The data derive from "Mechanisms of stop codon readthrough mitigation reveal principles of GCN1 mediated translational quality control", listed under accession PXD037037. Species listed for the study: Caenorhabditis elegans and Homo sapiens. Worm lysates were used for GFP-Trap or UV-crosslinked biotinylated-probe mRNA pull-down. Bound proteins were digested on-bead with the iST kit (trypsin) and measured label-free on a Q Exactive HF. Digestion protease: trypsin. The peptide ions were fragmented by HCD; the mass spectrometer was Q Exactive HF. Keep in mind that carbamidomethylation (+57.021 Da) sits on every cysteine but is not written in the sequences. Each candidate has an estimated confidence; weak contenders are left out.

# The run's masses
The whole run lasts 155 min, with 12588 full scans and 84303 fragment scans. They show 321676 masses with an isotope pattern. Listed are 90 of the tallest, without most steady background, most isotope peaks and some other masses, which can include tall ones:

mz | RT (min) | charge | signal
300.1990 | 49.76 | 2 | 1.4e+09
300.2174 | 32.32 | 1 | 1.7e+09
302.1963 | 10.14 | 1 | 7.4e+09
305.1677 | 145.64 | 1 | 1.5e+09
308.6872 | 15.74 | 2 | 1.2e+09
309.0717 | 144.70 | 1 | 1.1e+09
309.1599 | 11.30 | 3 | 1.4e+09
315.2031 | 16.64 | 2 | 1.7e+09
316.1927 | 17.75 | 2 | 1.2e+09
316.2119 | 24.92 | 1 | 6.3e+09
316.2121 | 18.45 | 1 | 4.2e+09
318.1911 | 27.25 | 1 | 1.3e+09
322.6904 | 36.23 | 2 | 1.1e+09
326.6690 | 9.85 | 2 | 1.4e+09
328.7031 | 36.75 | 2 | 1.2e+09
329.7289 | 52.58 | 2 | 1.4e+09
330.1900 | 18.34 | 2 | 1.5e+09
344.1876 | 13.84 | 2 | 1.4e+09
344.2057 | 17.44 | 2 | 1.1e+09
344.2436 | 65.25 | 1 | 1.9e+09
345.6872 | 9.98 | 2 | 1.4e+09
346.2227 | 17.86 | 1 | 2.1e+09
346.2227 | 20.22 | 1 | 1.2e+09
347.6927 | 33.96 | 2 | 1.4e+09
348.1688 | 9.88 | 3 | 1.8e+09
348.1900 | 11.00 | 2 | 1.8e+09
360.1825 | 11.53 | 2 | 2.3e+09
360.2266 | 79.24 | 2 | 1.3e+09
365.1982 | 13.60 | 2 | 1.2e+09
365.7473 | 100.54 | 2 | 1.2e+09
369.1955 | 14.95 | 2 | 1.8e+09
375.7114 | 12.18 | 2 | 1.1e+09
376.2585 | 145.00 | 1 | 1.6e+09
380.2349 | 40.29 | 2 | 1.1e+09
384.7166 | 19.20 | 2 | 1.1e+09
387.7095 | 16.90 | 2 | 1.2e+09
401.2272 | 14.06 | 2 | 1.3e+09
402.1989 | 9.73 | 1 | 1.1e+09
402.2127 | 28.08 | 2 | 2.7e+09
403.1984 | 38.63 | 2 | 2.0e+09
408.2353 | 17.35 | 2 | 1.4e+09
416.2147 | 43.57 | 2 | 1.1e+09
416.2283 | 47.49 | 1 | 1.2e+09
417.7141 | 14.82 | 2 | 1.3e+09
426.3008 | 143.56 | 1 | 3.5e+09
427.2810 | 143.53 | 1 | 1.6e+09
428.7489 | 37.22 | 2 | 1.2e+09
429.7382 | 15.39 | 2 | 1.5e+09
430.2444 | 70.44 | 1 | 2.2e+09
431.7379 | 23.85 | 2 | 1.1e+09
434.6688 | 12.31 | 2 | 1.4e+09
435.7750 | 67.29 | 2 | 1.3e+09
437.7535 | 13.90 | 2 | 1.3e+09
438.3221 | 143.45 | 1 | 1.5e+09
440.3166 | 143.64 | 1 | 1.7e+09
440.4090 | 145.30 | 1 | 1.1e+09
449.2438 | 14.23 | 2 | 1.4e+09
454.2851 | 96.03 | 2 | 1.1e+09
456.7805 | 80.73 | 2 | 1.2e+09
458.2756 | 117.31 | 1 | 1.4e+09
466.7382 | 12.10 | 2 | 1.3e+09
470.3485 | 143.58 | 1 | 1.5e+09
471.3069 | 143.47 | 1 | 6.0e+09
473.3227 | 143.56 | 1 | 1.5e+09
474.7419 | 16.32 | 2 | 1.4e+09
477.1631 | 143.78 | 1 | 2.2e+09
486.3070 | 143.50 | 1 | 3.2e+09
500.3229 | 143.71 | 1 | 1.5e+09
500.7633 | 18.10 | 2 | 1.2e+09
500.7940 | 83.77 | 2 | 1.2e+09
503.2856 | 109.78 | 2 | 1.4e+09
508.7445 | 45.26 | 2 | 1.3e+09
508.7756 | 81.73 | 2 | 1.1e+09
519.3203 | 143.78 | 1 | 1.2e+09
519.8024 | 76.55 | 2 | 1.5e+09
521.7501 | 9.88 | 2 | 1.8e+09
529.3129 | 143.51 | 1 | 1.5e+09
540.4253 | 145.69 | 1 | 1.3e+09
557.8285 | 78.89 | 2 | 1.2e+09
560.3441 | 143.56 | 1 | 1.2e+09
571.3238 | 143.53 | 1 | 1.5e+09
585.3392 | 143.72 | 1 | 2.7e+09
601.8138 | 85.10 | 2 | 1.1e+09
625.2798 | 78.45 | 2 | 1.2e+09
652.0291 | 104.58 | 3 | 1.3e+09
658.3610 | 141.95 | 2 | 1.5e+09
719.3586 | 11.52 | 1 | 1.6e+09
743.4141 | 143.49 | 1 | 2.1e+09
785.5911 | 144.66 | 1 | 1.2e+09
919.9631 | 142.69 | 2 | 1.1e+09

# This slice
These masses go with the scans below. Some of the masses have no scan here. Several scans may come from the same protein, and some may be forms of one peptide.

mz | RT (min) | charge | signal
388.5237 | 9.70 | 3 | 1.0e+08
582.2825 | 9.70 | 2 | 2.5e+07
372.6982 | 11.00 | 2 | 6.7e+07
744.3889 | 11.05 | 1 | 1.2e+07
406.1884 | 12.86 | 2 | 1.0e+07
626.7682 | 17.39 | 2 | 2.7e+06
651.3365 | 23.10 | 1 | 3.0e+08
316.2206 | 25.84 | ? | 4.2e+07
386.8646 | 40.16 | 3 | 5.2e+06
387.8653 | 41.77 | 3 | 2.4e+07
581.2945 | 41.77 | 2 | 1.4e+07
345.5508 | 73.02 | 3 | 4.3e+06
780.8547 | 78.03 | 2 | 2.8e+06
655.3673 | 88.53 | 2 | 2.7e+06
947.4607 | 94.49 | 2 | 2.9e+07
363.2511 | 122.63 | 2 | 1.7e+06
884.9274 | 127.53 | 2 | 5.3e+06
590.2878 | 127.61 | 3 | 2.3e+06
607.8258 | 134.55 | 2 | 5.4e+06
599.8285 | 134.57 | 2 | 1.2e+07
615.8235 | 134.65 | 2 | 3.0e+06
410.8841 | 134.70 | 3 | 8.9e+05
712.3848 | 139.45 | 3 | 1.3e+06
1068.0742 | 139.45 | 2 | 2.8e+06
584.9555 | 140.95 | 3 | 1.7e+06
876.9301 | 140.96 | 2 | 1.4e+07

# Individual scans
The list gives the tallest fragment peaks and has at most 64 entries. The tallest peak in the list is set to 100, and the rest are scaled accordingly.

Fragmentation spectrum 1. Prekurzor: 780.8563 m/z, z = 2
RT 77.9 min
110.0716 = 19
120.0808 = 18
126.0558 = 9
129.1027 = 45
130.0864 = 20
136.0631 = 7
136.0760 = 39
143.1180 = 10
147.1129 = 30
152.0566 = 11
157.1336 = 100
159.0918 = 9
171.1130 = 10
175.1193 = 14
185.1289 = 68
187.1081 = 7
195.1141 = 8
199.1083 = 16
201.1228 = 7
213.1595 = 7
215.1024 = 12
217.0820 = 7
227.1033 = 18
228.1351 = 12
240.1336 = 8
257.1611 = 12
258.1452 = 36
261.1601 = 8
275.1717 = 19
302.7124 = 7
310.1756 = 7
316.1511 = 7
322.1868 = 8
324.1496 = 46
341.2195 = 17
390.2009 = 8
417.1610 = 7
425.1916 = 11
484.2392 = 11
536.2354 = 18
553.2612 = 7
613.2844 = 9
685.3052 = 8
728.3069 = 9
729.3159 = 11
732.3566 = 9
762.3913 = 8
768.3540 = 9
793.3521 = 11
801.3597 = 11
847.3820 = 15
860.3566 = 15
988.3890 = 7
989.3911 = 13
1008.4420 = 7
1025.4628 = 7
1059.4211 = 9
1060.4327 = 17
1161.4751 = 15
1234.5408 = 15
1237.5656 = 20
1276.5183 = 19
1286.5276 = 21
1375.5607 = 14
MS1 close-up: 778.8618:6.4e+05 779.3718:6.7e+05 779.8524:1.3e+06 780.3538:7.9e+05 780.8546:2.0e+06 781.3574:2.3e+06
Best hit: not identified

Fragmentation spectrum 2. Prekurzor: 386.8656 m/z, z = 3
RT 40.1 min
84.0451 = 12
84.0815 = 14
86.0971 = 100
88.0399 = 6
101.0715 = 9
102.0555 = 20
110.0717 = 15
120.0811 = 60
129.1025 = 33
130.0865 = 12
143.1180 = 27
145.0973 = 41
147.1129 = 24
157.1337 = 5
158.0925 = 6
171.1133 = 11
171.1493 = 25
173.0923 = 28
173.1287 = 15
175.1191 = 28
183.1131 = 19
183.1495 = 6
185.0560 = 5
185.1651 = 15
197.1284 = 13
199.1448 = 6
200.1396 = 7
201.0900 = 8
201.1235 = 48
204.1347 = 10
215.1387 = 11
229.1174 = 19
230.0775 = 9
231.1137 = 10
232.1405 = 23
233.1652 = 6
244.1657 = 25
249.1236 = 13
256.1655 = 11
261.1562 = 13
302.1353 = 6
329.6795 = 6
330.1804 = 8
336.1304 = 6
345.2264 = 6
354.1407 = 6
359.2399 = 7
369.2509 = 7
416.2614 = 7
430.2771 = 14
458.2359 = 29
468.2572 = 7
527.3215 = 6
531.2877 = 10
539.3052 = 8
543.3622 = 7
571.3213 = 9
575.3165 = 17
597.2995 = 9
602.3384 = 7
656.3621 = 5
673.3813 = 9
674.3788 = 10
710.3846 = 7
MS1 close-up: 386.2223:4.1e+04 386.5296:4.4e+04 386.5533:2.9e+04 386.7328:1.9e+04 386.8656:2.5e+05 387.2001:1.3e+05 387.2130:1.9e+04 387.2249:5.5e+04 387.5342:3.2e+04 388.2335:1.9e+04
Best hit: TAEFLESHPK 0.99
Source protein: plant cystathionine gamma-synthase (cbl-1, O02215)
Ions assigned:
imm. E-H2O: 84.0451
imm. K-NH3: 84.0815
imm. L/I: 86.0971
imm. E: 102.0555
imm. H: 110.0717
imm. F: 120.0811
y1-H2O: 129.1025
y1-NH3: 130.0865
a2: 145.0973
y1: 147.1129
b2: 173.0923
y2: 244.1657
b3: 302.1353
int(ESH-H2O): 336.1304
int(ESH): 354.1407
y4: 468.2572
y5: 597.2995
y6: 710.3846

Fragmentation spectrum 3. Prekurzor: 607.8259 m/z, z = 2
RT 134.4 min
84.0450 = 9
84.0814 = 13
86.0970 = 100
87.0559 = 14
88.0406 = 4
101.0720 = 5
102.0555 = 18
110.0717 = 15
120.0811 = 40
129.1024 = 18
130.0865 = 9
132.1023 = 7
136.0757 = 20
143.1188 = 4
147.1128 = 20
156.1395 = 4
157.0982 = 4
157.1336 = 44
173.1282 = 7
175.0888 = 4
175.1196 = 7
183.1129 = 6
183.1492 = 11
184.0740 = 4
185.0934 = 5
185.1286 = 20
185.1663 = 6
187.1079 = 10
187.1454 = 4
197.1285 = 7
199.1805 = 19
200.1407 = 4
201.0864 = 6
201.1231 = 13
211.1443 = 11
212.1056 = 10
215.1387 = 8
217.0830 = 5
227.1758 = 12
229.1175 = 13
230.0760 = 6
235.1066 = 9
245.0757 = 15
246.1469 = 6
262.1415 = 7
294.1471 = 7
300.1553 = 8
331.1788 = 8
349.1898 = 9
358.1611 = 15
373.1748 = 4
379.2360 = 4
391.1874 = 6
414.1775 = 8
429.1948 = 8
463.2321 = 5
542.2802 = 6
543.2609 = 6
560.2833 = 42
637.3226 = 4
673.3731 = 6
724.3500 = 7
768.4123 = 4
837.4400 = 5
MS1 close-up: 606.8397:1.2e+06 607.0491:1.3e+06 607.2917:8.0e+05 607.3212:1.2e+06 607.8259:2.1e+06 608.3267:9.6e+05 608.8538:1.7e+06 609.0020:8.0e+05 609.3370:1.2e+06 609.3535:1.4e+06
Best hit: ALDELIPNW[Oxidation]K 0.75
Source protein: Electron transfer flavoprotein-ubiquinone oxidoreductase, mitochondrial (let-721, Q11190), if the peptide is right
Ions assigned:
imm. E-H2O: 84.0450
imm. K-NH3: 84.0814
imm. L/I: 86.0970
imm. N: 87.0559
imm. D: 88.0406
imm. E: 102.0555
y1-H2O: 129.1024
y1-NH3: 130.0865
y1: 147.1128
a2: 157.1336
b2: 185.1286
b3: 300.1553
y2-H2O: 331.1788
y2: 349.1898
int(LDE): 358.1611
int(PNW[Oxidation]): 414.1775
b4: 429.1948
y3: 463.2321
b5: 542.2802
y4-NH3: 543.2609
y4: 560.2833
y5: 673.3731

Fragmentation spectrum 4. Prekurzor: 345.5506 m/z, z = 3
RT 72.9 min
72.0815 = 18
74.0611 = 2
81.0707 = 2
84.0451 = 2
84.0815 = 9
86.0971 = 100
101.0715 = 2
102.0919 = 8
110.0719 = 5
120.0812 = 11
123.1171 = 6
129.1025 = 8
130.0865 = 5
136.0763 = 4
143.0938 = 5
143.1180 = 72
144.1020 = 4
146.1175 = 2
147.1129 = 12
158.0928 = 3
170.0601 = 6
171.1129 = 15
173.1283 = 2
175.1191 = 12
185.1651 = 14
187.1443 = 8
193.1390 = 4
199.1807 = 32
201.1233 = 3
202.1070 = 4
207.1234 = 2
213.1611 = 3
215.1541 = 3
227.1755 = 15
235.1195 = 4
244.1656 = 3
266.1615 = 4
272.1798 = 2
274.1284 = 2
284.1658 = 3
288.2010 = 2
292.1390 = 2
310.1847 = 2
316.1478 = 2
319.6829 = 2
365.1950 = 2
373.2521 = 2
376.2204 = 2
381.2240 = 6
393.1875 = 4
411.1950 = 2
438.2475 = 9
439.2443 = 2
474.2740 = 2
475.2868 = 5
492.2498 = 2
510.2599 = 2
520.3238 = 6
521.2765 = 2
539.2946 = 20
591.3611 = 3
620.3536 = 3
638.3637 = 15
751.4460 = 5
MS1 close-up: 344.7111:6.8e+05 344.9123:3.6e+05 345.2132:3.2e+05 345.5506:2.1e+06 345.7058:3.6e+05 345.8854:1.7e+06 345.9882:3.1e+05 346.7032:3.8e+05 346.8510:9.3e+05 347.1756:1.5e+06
Best hit: GLLLVTGPHK 0.99
Source protein: Large ribosomal subunit protein eL6 (rpl-6, P47991)
Ions assigned:
imm. V: 72.0815
y1(2+): 74.0611
imm. K-NH3: 84.0815
imm. L/I: 86.0971
imm. H: 110.0719
y1-H2O: 129.1025
y1-NH3: 130.0865
a2: 143.1180
y1: 147.1129
b2: 171.1129
int(VT-CO): 173.1283
int(LV-CO): 185.1651
int(LL-CO): 199.1807
int(VT): 201.1233
int(PH-CO): 207.1234
int(LV): 213.1611
int(LL): 227.1755
int(PH): 235.1195
y2-H2O: 266.1615
int(GPH): 292.1390
y6(2+): 319.6829
y3: 381.2240
int(TGPH): 393.1875
y4: 438.2475
y5-H2O: 521.2765
y5: 539.2946
y6-H2O: 620.3536
y6: 638.3637
y7: 751.4460

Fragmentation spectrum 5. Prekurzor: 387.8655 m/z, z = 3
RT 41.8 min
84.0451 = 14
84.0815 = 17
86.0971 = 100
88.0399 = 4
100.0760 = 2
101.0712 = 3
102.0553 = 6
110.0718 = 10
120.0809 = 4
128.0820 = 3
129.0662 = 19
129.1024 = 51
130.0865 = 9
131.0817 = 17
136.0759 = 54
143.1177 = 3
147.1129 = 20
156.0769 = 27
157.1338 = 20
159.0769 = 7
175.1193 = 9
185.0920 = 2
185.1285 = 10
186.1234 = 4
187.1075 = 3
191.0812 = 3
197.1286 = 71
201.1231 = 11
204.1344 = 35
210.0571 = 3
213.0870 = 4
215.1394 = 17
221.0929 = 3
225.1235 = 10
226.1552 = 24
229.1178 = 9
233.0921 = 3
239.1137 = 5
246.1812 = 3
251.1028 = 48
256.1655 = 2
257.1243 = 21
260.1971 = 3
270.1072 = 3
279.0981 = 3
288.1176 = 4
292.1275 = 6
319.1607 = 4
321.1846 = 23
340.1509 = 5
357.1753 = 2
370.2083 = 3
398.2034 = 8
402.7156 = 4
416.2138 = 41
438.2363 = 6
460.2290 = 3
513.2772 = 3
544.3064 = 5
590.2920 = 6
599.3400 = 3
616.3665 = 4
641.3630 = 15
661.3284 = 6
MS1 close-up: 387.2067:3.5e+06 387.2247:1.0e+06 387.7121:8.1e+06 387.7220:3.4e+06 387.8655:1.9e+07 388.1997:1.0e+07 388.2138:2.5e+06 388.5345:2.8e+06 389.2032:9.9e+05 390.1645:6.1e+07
Best hit: EIDYPKPDGK 0.99
Source protein: Electron transfer flavoprotein-ubiquinone oxidoreductase, mitochondrial (let-721, Q11190)
Ions assigned:
imm. E-H2O: 84.0451
imm. K-NH3: 84.0815
imm. L/I: 86.0971
imm. D: 88.0399
a1: 102.0553
y1-H2O: 129.1024
y1-NH3: 130.0865
imm. Y: 136.0759
y1: 147.1129
int(PD-CO): 185.0920
y2-H2O: 186.1234
y2-NH3: 187.1075
int(ID-CO): 201.1231
y2: 204.1344
int(PD): 213.0870
a2: 215.1394
b2-H2O: 225.1235
int(PK): 226.1552
int(ID): 229.1178
int(DY-CO): 251.1028
int(PDG): 270.1072
int(DY): 279.0981
y3: 319.1607
y6(2+): 321.1846
b3-H2O: 340.1509
y4-H2O: 398.2034
y7(2+): 402.7156
y4: 416.2138
int(PKPD): 438.2363
y8(2+): 460.2290
y5: 544.3064
y6: 641.3630

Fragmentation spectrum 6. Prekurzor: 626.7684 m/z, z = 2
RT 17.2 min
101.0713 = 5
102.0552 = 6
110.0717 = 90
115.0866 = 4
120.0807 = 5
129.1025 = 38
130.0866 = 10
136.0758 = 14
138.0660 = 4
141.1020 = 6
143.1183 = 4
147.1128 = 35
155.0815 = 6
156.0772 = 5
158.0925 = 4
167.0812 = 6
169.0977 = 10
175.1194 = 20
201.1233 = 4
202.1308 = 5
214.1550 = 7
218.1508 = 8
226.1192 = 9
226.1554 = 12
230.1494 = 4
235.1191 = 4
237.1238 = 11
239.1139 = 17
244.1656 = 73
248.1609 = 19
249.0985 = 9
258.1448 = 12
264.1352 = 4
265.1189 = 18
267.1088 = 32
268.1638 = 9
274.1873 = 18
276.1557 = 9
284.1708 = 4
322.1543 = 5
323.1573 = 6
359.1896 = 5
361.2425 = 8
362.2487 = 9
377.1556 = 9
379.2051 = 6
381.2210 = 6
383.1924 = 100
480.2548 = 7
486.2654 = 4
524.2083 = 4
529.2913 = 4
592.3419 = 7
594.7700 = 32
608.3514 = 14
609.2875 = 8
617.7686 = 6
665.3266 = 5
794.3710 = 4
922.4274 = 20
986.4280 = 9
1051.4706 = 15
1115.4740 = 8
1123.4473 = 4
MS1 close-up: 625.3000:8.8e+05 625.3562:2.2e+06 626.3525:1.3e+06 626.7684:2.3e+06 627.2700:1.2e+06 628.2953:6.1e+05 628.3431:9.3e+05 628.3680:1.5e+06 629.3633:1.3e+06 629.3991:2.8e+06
Best hit: HEQEYM[Dioxidation]EVR 0.90
Source protein: Suppressor/enhancer of lin-12 protein 9 (sel-9, O17528) (or a close relative)
Ions assigned:
imm. Q: 101.0713
imm. E: 102.0552
imm. H: 110.0717
imm. Y: 136.0758
y1-NH3: 158.0925
y1: 175.1194
a2: 239.1139
b2-H2O: 249.0985
b2: 267.1088
y2: 274.1873
b3-H2O: 377.1556
b4: 524.2083
prec-H2O(2+): 617.7686
y7: 986.4280
y8: 1115.4740

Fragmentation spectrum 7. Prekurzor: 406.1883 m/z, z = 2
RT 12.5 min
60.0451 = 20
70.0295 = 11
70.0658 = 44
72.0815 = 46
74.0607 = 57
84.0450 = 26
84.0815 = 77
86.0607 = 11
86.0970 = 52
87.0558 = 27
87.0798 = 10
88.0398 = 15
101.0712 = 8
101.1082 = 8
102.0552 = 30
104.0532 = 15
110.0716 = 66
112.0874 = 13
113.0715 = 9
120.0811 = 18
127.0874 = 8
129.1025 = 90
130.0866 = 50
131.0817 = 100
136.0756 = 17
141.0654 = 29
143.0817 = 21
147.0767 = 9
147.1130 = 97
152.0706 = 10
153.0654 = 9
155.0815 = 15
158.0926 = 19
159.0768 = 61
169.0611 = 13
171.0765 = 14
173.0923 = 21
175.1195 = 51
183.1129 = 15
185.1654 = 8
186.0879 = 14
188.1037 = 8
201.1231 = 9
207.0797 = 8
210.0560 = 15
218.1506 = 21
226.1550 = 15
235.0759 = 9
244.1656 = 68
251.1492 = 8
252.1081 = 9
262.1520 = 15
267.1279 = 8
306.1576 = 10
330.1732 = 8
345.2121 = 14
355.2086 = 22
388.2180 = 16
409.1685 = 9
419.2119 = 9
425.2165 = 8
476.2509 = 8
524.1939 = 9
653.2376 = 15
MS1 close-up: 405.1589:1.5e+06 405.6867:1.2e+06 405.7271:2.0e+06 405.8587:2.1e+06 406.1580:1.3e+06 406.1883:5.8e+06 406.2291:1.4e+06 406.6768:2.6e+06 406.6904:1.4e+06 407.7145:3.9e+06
Best hit: M[Oxidation]STMTPK 0.98
Source protein: Suppressor/enhancer of lin-12 protein 9 (sel-9, O17528) (or a close relative)
Ions assigned:
imm. S: 60.0451
imm. P: 70.0658
imm. T: 74.0607
imm. K-NH3: 84.0815
imm. K: 101.1082
imm. M: 104.0532
y1-H2O: 129.1025
y1-NH3: 130.0866
y1: 147.1130
b2-CH4SO: 171.0765
a2: 207.0797
y2-H2O: 226.1550
b2: 235.0759
y2: 244.1656
y3: 345.2121
y4: 476.2509

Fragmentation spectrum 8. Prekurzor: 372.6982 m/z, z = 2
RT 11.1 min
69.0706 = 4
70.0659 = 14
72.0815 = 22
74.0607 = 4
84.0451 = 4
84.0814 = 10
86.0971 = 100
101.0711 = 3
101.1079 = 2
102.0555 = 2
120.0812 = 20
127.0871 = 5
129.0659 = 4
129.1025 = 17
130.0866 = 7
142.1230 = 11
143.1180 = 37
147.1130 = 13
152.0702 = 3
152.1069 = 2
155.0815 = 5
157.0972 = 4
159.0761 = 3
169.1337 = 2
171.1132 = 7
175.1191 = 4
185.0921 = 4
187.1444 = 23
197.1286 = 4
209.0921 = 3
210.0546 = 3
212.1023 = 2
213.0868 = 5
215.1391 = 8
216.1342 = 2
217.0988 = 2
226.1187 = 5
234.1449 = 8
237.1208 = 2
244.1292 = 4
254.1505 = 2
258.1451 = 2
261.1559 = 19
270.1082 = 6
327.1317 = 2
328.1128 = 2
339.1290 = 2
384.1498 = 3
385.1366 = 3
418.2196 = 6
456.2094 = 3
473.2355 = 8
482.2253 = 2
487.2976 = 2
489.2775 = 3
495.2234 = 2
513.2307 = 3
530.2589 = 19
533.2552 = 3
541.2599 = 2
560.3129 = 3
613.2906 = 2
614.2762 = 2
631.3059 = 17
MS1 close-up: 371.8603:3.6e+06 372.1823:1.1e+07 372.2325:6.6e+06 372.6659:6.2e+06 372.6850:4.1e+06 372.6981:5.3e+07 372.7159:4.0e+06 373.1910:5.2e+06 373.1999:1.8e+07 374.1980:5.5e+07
Best hit: ITGPDNK 0.99
Source protein: Suppressor/enhancer of lin-12 protein 9 (sel-9, O17528) (or a close relative)
Ions assigned:
imm. P: 70.0659
imm. T: 74.0607
imm. K-NH3: 84.0814
imm. L/I: 86.0971
imm. K: 101.1079
int(GP-CO): 127.0871
y1-H2O: 129.1025
y1-NH3: 130.0866
y1: 147.1130
int(GP): 155.0815
int(TG): 159.0761
int(PD-CO): 185.0921
a2: 187.1444
b2-H2O: 197.1286
int(PD): 213.0868
b2: 215.1391
y4(2+): 237.1208
y2-NH3: 244.1292
b3-H2O: 254.1505
y2: 261.1559
int(GPD): 270.1082
int(PDN): 327.1317
int(GPDN): 384.1498
y4-NH3: 456.2094
y4: 473.2355
y5-NH3: 513.2307
y5: 530.2589
y6-H2O: 613.2906
y6-NH3: 614.2762
y6: 631.3059

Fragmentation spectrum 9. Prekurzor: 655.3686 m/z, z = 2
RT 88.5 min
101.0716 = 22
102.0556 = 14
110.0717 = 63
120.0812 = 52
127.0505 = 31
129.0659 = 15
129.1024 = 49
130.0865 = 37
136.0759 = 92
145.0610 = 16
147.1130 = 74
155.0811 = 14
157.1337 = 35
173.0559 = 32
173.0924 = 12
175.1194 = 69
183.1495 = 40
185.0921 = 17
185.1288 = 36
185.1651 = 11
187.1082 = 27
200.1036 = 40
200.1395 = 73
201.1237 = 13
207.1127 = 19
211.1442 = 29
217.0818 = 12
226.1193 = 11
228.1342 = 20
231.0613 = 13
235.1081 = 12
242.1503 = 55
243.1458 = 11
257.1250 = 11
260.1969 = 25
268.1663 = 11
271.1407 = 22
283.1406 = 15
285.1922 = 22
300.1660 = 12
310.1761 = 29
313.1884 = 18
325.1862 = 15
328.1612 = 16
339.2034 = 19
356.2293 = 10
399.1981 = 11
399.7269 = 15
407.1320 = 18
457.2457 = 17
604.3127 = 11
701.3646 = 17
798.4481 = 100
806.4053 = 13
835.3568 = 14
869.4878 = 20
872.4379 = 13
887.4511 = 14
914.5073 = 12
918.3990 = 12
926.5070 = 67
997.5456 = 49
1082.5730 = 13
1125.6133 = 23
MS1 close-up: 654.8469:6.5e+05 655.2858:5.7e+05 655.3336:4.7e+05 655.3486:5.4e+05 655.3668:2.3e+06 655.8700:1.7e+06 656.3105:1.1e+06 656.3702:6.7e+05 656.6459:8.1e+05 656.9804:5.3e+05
Best hit: LAGAAGAPLNIADR 0.99
Source protein: RING-type domain-containing protein (CELE_T20F5.6, P91482)
Ions assigned:
a2: 157.1337
y1: 175.1194
b2: 185.1288
int(AGA): 200.1036
int(GAP): 226.1193
b3: 242.1503
int(GAAG): 257.1250
int(AGAA): 271.1407
a4: 285.1922
b4: 313.1884
int(PLN): 325.1862
int(GAPL): 339.2034
y7(2+): 399.7269
y4-NH3: 457.2457
y7: 798.4481
y8: 869.4878
y9: 926.5070
y10: 997.5456
y12: 1125.6133

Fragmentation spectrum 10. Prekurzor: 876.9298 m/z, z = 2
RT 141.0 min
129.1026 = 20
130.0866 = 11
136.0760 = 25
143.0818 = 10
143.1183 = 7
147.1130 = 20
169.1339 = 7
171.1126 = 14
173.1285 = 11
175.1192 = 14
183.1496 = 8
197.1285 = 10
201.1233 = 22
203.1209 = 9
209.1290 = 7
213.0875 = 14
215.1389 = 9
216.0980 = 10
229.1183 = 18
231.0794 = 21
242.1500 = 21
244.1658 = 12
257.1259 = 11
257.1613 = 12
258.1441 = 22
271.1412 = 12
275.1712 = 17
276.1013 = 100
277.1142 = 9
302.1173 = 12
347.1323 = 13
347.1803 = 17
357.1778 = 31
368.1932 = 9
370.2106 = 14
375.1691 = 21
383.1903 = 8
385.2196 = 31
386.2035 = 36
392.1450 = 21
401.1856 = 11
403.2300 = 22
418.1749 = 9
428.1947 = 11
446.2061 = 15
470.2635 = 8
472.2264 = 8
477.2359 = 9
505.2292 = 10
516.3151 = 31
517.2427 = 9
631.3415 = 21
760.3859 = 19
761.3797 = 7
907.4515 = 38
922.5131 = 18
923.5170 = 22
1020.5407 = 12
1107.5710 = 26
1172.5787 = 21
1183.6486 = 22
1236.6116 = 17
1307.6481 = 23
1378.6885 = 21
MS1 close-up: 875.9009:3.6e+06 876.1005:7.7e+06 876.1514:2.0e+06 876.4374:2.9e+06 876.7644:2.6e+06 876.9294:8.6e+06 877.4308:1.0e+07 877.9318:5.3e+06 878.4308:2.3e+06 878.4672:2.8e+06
Best hit: SGMVAAESIFEDIQQK 0.99
Source protein: Electron transfer flavoprotein-ubiquinone oxidoreductase, mitochondrial (let-721, Q11190)
Ions assigned:
y1-H2O: 129.1026
y1-NH3: 130.0866
int(AA): 143.0818
int(VA-CO): 143.1183
y1: 147.1130
int(VA): 171.1126
int(SI-CO): 173.1285
int(SI): 201.1233
int(DI): 229.1183
int(IQ): 242.1500
int(QQ): 257.1259
y2-H2O: 257.1613
y2-NH3: 258.1441
y2: 275.1712
b3: 276.1013
int(DIQ): 357.1778
int(IQQ): 370.2106
b4: 375.1691
y3-H2O: 385.2196
y3-NH3: 386.2035
int(FED): 392.1450
y3: 403.2300
b5-H2O: 428.1947
b5: 446.2061
int(ESIF): 477.2359
int(IFED): 505.2292
y4: 516.3151
b6: 517.2427
y5: 631.3415
y6: 760.3859
y7: 907.4515
y8: 1020.5407
y9: 1107.5710
y10: 1236.6116
y11: 1307.6481
y12: 1378.6885

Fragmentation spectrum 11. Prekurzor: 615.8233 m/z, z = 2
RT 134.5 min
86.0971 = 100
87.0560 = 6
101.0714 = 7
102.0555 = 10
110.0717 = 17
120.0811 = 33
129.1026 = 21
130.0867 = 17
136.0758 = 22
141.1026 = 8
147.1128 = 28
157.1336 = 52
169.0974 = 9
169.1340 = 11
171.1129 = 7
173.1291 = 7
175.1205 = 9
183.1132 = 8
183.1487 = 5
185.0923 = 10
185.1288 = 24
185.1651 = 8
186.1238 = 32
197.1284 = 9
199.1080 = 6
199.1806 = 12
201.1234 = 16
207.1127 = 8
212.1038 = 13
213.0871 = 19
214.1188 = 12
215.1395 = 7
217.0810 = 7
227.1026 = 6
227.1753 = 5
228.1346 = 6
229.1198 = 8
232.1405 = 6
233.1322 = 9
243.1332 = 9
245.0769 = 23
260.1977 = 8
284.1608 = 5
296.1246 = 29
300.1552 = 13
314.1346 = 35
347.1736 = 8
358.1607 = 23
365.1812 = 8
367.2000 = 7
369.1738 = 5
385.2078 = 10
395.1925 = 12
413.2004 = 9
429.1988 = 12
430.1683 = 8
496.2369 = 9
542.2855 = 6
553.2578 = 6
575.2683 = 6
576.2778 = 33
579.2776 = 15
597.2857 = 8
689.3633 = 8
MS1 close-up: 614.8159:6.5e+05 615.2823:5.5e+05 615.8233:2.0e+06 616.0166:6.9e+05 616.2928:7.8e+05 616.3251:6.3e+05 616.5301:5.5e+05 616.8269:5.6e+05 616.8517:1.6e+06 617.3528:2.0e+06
Best hit: ALDELIPNW[Dioxidation]K 0.90
Source protein: Electron transfer flavoprotein-ubiquinone oxidoreductase, mitochondrial (let-721, Q11190)
Ions assigned:
imm. L/I: 86.0971
imm. N: 87.0560
imm. E: 102.0555
y1-H2O: 129.1026
y1-NH3: 130.0867
y1: 147.1128
a2: 157.1336
b2: 185.1288
b3: 300.1552
y2-H2O: 347.1736
int(LDE): 358.1607
y2: 365.1812
b4: 429.1988
b5: 542.2855
y4: 576.2778
y5: 689.3633

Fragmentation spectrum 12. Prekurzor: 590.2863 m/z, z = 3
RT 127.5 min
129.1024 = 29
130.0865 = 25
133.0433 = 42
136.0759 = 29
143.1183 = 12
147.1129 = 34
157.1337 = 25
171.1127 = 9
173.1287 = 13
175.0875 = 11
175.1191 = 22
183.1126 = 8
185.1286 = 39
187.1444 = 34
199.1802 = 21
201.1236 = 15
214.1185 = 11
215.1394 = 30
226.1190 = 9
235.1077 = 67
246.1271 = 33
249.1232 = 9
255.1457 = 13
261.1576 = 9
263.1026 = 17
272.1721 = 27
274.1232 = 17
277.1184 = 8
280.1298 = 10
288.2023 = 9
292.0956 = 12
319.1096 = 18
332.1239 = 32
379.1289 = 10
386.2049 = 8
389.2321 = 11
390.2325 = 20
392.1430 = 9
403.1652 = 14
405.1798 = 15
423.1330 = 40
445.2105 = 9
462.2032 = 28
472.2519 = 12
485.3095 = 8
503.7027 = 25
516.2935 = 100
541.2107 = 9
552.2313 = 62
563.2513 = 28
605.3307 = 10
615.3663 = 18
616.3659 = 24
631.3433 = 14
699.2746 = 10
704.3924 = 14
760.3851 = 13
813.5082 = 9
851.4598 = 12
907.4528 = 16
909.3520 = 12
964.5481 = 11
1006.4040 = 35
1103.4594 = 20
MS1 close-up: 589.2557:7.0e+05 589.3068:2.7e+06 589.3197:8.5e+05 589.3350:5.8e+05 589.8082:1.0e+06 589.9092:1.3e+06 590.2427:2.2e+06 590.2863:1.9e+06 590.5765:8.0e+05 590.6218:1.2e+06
Compared with scan 10, this peptide measures about 15.99 Da heavier. Shared peaks include that scan's y1, y5, y6 and y7. Moved by the same mass: scan 10's b3 to 292.0956, b5 to 462.2032.
Best hit: SGM[Oxidation]VAAESIFEDIQQK 0.90
Source protein: Electron transfer flavoprotein-ubiquinone oxidoreductase, mitochondrial (let-721, Q11190)
Ions assigned:
y1-H2O: 129.1024
y1-NH3: 130.0865
y1: 147.1129
b3: 292.0956
y3-NH3: 386.2049
b5: 462.2032
y5: 631.3433
y6: 760.3851
y7: 907.4528

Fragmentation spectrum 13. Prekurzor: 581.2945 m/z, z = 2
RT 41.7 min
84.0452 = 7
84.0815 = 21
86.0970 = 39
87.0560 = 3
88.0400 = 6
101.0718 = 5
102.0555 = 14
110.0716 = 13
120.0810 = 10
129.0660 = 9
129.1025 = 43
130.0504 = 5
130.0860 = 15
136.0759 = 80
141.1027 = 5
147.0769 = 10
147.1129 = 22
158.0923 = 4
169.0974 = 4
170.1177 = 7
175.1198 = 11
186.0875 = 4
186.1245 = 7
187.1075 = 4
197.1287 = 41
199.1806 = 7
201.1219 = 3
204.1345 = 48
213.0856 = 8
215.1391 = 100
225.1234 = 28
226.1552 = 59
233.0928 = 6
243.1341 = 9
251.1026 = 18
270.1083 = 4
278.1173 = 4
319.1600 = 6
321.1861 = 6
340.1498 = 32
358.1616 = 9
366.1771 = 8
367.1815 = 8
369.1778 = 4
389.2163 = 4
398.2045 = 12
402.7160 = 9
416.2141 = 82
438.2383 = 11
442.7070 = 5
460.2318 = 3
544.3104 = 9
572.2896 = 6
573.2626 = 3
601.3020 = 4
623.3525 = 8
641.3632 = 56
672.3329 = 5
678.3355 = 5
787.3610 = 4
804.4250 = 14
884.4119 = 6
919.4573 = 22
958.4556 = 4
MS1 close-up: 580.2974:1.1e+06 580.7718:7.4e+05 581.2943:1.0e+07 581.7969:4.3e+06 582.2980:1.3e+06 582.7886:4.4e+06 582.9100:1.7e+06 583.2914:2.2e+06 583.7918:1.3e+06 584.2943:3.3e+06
The same neutral mass as scan 5, at another charge and at about the same time. The peaks in common include that scan's y2, y3, y4, y5, y6, y6(2+), y7(2+) and y8(2+).
Best hit: EIDYPKPDGK 0.99
Source protein: Electron transfer flavoprotein-ubiquinone oxidoreductase, mitochondrial (let-721, Q11190)
Ions assigned:
imm. E-H2O: 84.0452
imm. K-NH3: 84.0815
imm. L/I: 86.0970
imm. D: 88.0400
a1: 102.0555
y1-H2O: 129.1025
y1-NH3: 130.0860
imm. Y: 136.0759
y1: 147.1129
y2-H2O: 186.1245
y2-NH3: 187.1075
y2: 204.1345
int(PD): 213.0856
a2: 215.1391
b2-H2O: 225.1234
int(PK): 226.1552
b2: 243.1341
int(PDG): 270.1083
y3: 319.1600
y6(2+): 321.1861
b3-H2O: 340.1498
b3: 358.1616
int(YPK): 389.2163
y4-H2O: 398.2045
y7(2+): 402.7160
y4: 416.2141
int(PKPD): 438.2383
y8(2+): 460.2318
y5: 544.3104
prec-H2O(2+): 572.2896
y6-H2O: 623.3525
y6: 641.3632
y7: 804.4250
y8: 919.4573
b8: 958.4556

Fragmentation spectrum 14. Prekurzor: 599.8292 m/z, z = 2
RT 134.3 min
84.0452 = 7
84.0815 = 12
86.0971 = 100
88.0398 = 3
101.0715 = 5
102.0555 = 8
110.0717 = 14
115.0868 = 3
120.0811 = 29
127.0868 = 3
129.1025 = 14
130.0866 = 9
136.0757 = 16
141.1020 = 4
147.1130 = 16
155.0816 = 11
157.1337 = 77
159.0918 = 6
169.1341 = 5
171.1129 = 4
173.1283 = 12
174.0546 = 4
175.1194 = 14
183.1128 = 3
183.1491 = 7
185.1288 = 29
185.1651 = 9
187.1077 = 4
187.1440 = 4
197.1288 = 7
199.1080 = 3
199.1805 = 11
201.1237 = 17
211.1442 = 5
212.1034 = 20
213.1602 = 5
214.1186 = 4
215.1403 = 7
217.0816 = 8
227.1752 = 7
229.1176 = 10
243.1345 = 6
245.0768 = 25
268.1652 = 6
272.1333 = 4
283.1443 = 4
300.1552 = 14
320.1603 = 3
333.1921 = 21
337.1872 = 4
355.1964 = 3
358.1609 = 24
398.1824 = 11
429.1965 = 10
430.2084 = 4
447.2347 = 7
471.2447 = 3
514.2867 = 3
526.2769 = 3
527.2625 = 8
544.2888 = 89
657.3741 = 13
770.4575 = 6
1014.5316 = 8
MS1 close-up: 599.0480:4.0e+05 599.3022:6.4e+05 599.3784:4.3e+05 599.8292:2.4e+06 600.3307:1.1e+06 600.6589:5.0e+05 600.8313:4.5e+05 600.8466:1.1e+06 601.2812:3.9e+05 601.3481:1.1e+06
Compared with scan 11, this peptide measures about 31.99 Da lighter. The peaks in common include scan 11's b2, b3, b4 and y1. Shifted by that mass: scan 11's y2 to 333.1921, y4 to 544.2888, y5 to 657.3741.
Best hit: ALDELIPNWK 0.99
Source protein: Electron transfer flavoprotein-ubiquinone oxidoreductase, mitochondrial (let-721, Q11190)
Ions assigned:
imm. E-H2O: 84.0452
imm. K-NH3: 84.0815
imm. L/I: 86.0971
imm. D: 88.0398
imm. E: 102.0555
y1-H2O: 129.1025
y1-NH3: 130.0866
y1: 147.1130
a2: 157.1337
imm. W: 159.0918
int(IP-CO): 183.1491
b2: 185.1288
int(LI-CO): 199.1805
int(LD-CO): 201.1237
int(IP): 211.1442
int(PN): 212.1034
int(EL-CO): 215.1403
int(DE-CO): 217.0816
int(LI): 227.1752
int(LD): 229.1176
int(EL): 243.1345
int(DE): 245.0768
b3: 300.1552
y2: 333.1921
int(LDE): 358.1609
int(PNW): 398.1824
b4: 429.1965
y3-NH3: 430.2084
y3: 447.2347
int(LDEL): 471.2447
y4-H2O: 526.2769
y4-NH3: 527.2625
y4: 544.2888
y5: 657.3741
y6: 770.4575
y8: 1014.5316

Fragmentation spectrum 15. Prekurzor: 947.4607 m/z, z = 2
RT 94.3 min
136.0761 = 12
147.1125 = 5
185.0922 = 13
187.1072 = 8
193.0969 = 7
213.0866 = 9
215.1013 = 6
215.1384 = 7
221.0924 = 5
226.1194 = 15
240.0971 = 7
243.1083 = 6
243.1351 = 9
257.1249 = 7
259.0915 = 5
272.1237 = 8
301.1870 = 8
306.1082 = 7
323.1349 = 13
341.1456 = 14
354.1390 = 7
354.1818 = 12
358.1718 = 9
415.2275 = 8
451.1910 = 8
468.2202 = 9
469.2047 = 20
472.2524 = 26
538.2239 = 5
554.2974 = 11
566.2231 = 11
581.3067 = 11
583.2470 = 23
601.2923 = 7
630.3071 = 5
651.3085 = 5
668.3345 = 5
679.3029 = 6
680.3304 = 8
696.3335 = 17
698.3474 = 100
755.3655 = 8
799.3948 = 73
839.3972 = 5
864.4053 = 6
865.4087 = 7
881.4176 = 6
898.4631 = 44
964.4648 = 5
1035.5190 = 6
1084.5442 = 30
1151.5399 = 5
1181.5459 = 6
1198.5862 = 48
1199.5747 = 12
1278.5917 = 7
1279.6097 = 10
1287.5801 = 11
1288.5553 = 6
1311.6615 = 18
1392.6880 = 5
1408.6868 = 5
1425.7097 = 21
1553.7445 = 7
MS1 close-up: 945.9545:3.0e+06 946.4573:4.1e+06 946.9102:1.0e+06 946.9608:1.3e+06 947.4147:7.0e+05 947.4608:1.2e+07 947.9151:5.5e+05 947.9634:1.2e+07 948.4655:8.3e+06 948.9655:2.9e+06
Best hit: DPQQNINWVTPEGGGGPK 0.99
Source protein: Electron transfer flavoprotein-ubiquinone oxidoreductase, mitochondrial (let-721, Q11190)
Ions assigned:
y1: 147.1125
a2: 185.0922
b2: 213.0866
int(PQ): 226.1194
int(QN): 243.1083
int(QQ): 257.1249
y3: 301.1870
b3-H2O: 323.1349
b3: 341.1456
y5: 415.2275
b4-H2O: 451.1910
int(PQQN): 468.2202
b4: 469.2047
y6: 472.2524
b5-NH3: 566.2231
int(PQQNI): 581.3067
b5: 583.2470
y7: 601.2923
a6: 668.3345
b6-NH3: 679.3029
y8-H2O: 680.3304
b6: 696.3335
y8: 698.3474
y9: 799.3948
y10: 898.4631
y11: 1084.5442
y12-NH3: 1181.5459
y12: 1198.5862
y13: 1311.6615
y14-NH3: 1408.6868
y14: 1425.7097

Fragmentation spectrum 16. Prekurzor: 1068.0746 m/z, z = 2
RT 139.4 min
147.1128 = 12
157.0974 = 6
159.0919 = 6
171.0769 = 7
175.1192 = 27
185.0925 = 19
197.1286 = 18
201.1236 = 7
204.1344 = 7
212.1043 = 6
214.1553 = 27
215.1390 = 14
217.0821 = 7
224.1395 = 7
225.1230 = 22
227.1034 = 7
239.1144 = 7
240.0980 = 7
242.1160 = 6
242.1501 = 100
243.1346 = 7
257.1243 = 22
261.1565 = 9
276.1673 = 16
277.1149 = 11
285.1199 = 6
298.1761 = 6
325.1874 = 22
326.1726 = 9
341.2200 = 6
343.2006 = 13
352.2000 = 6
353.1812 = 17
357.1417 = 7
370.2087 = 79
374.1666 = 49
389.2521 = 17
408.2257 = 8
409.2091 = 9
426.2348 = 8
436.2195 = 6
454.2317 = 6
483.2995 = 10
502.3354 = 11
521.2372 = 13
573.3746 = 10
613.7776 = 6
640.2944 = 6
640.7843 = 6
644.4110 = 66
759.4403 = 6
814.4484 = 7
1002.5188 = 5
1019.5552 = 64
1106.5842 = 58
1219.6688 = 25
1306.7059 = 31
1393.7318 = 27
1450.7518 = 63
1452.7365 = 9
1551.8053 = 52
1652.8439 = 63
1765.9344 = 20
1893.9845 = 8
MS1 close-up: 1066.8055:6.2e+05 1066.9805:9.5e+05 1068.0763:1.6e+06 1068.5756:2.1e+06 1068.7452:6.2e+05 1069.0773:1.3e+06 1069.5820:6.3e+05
Best hit: LQQLTTGSSLSPYDAALLTR 0.99
Source protein: plant cystathionine gamma-synthase (cbl-1, O02215)
Ions assigned:
int(SP-CO): 157.0974
y1: 175.1192
int(SP): 185.0925
int(LT-H2O): 197.1286
int(SL): 201.1236
a2: 214.1553
int(LT): 215.1390
b2-H2O: 224.1395
b2-NH3: 225.1230
b2: 242.1501
int(QQ): 257.1243
y2: 276.1673
int(LSP): 298.1761
int(QLT-H2O): 325.1874
int(QLT): 343.2006
b3-H2O: 352.2000
b3-NH3: 353.1812
b3: 370.2087
y3: 389.2521
b4: 483.2995
y4: 502.3354
y5: 573.3746
y6: 644.4110
y7: 759.4403
y9-NH3: 1002.5188
y9: 1019.5552
y10: 1106.5842
y11: 1219.6688
y12: 1306.7059
y13: 1393.7318
y14: 1450.7518
y15: 1551.8053
y16: 1652.8439
y17: 1765.9344
y18: 1893.9845

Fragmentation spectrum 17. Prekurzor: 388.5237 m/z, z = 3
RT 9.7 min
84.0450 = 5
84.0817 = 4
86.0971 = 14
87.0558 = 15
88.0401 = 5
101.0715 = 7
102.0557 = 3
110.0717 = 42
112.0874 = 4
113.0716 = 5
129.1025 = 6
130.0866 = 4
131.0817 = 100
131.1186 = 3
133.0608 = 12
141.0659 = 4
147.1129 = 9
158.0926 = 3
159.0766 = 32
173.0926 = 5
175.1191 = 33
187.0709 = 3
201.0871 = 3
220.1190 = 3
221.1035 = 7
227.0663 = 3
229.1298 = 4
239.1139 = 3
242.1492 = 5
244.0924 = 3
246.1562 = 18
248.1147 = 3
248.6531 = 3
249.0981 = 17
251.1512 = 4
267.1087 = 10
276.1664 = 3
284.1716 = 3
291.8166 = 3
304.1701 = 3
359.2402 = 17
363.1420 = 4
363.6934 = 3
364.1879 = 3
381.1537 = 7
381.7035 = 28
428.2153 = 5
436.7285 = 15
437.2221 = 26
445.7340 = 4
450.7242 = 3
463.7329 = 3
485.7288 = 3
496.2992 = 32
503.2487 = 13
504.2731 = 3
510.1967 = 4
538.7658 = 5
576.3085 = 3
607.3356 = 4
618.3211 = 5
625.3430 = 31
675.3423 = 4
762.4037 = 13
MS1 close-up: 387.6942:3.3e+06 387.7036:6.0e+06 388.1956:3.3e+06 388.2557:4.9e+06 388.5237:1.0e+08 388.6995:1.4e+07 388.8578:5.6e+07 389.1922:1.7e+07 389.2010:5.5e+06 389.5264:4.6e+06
Best hit: SADQHEHLAR 0.99
Source protein: ER membrane protein complex subunit 4 (perm-3, Q9N4N3)
Ions assigned:
imm. E-H2O: 84.0450
imm. L/I: 86.0971
imm. D: 88.0401
imm. Q: 101.0715
imm. E: 102.0557
imm. H: 110.0717
imm. R-NH3: 112.0874
a2: 131.0817
b2-H2O: 141.0659
y1-NH3: 158.0926
b2: 159.0766
y1: 175.1191
int(AD): 187.0709
y2-NH3: 229.1298
int(HE-CO): 239.1139
int(DQ): 244.0924
y2: 246.1562
y4(2+): 248.6531
int(HE-H2O): 249.0981
int(HL): 251.1512
int(HE): 267.1087
y5-H2O(2+): 304.1701
y3: 359.2402
int(DQH): 381.1537
y6(2+): 381.7035
y7-H2O(2+): 436.7285
y7-NH3(2+): 437.2221
y7(2+): 445.7340
y4: 496.2992
y8(2+): 503.2487
int(DQHE): 510.1967
y9(2+): 538.7658
y5-H2O: 607.3356
y5: 625.3430
y6: 762.4037

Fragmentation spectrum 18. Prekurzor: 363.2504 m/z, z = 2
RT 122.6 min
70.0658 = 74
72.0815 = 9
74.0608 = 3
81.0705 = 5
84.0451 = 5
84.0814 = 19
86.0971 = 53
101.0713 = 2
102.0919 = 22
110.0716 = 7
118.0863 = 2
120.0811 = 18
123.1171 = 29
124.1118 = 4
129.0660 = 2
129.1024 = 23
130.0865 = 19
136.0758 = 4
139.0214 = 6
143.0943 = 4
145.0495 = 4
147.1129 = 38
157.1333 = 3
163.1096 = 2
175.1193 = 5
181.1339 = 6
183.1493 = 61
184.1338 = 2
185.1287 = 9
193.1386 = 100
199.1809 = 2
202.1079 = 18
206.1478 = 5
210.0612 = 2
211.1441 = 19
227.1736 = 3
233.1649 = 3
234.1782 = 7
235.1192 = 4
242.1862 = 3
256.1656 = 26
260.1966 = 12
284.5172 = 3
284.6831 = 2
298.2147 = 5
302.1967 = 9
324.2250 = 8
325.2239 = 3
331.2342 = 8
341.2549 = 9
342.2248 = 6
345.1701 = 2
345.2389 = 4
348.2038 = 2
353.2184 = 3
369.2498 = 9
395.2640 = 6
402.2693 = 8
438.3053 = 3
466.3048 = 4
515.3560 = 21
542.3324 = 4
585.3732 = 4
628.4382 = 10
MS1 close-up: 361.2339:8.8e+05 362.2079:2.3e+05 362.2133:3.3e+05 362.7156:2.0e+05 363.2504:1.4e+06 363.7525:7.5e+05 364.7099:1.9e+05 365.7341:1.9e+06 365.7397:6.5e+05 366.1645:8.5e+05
Best hit: PILAAIK 0.98
Source protein: Large ribosomal subunit protein eL6 (rpl-6, P47991) (or a close relative)
Ions assigned:
imm. P: 70.0658
imm. K-NH3: 84.0814
imm. L/I: 86.0971
y1-H2O: 129.1024
y1-NH3: 130.0865
y1: 147.1129
int(LA-CO): 157.1333
a2: 183.1493
int(LA): 185.1287
int(IL-CO): 199.1809
b2: 211.1441
int(IL): 227.1736
y2-H2O: 242.1862
int(LAA): 256.1656
y2: 260.1966
int(ILA): 298.2147
b3: 324.2250
y3: 331.2342
int(ILAA): 369.2498
b4: 395.2640
y4: 402.2693
a5: 438.3053
b5: 466.3048
y5: 515.3560
y6: 628.4382

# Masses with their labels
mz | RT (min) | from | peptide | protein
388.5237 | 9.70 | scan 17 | SADQHEHLAR | perm-3
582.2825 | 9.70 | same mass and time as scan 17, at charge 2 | SADQHEHLAR | perm-3
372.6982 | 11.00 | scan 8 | ITGPDNK | sel-9 (or a close relative)
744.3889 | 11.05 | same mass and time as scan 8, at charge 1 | ITGPDNK | sel-9 (or a close relative)
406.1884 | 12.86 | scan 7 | M[Oxidation]STMTPK | sel-9 (or a close relative)
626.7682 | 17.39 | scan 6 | HEQEYM[Dioxidation]EVR | sel-9 (or a close relative)
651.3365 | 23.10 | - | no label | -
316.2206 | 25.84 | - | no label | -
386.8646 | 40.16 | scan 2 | TAEFLESHPK | cbl-1
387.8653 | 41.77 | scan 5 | EIDYPKPDGK | let-721
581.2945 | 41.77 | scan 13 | EIDYPKPDGK | let-721
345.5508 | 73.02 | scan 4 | GLLLVTGPHK | rpl-6
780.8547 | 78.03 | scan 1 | no label | -
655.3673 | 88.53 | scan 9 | LAGAAGAPLNIADR | RING-type domain-containing protein (P91482)
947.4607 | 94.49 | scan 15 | DPQQNINWVTPEGGGGPK | let-721
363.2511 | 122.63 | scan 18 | PILAAIK | rpl-6 (or a close relative)
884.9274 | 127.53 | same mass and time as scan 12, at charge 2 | SGM[Oxidation]VAAESIFEDIQQK | let-721
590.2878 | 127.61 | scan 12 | SGM[Oxidation]VAAESIFEDIQQK | let-721
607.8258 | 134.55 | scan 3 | ALDELIPNW[Oxidation]K (uncertain) | let-721, if the peptide is right
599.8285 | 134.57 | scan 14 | ALDELIPNWK | let-721
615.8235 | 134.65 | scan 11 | ALDELIPNW[Dioxidation]K | let-721
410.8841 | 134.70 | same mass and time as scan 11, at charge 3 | ALDELIPNW[Dioxidation]K | let-721
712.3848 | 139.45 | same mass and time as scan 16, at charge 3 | LQQLTTGSSLSPYDAALLTR | cbl-1
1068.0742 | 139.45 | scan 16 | LQQLTTGSSLSPYDAALLTR | cbl-1
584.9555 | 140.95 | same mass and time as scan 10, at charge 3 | SGMVAAESIFEDIQQK | let-721
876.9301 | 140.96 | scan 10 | SGMVAAESIFEDIQQK | let-721

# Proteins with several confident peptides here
- Scans 2 and 16: 2 peptides of plant cystathionine gamma-synthase (cbl-1, O02215). These scans cover residues 293-312 and 331-340 of its 451 residues.
- Scans 4 and 18: 2 peptides of Large ribosomal subunit protein eL6 (rpl-6, P47991). These scans cover residues 99-108 and 182-188 of its 217 residues. 1 of the peptides could also come from a close relative.
- Scans 5, 10, 11, 12, 13, 14 and 15: 4 peptides of Electron transfer flavoprotein-ubiquinone oxidoreductase, mitochondrial (let-721, Q11190). These scans cover residues 105-114, 387-402, 483-492 and 576-593 of its 597 residues. Scan 3 may belong here too.
- Scans 6, 7 and 8: 3 peptides of Suppressor/enhancer of lin-12 protein 9 (sel-9, O17528). These scans cover residues 59-65, 96-102 and 148-156 of its 203 residues. Each could also come from a close relative.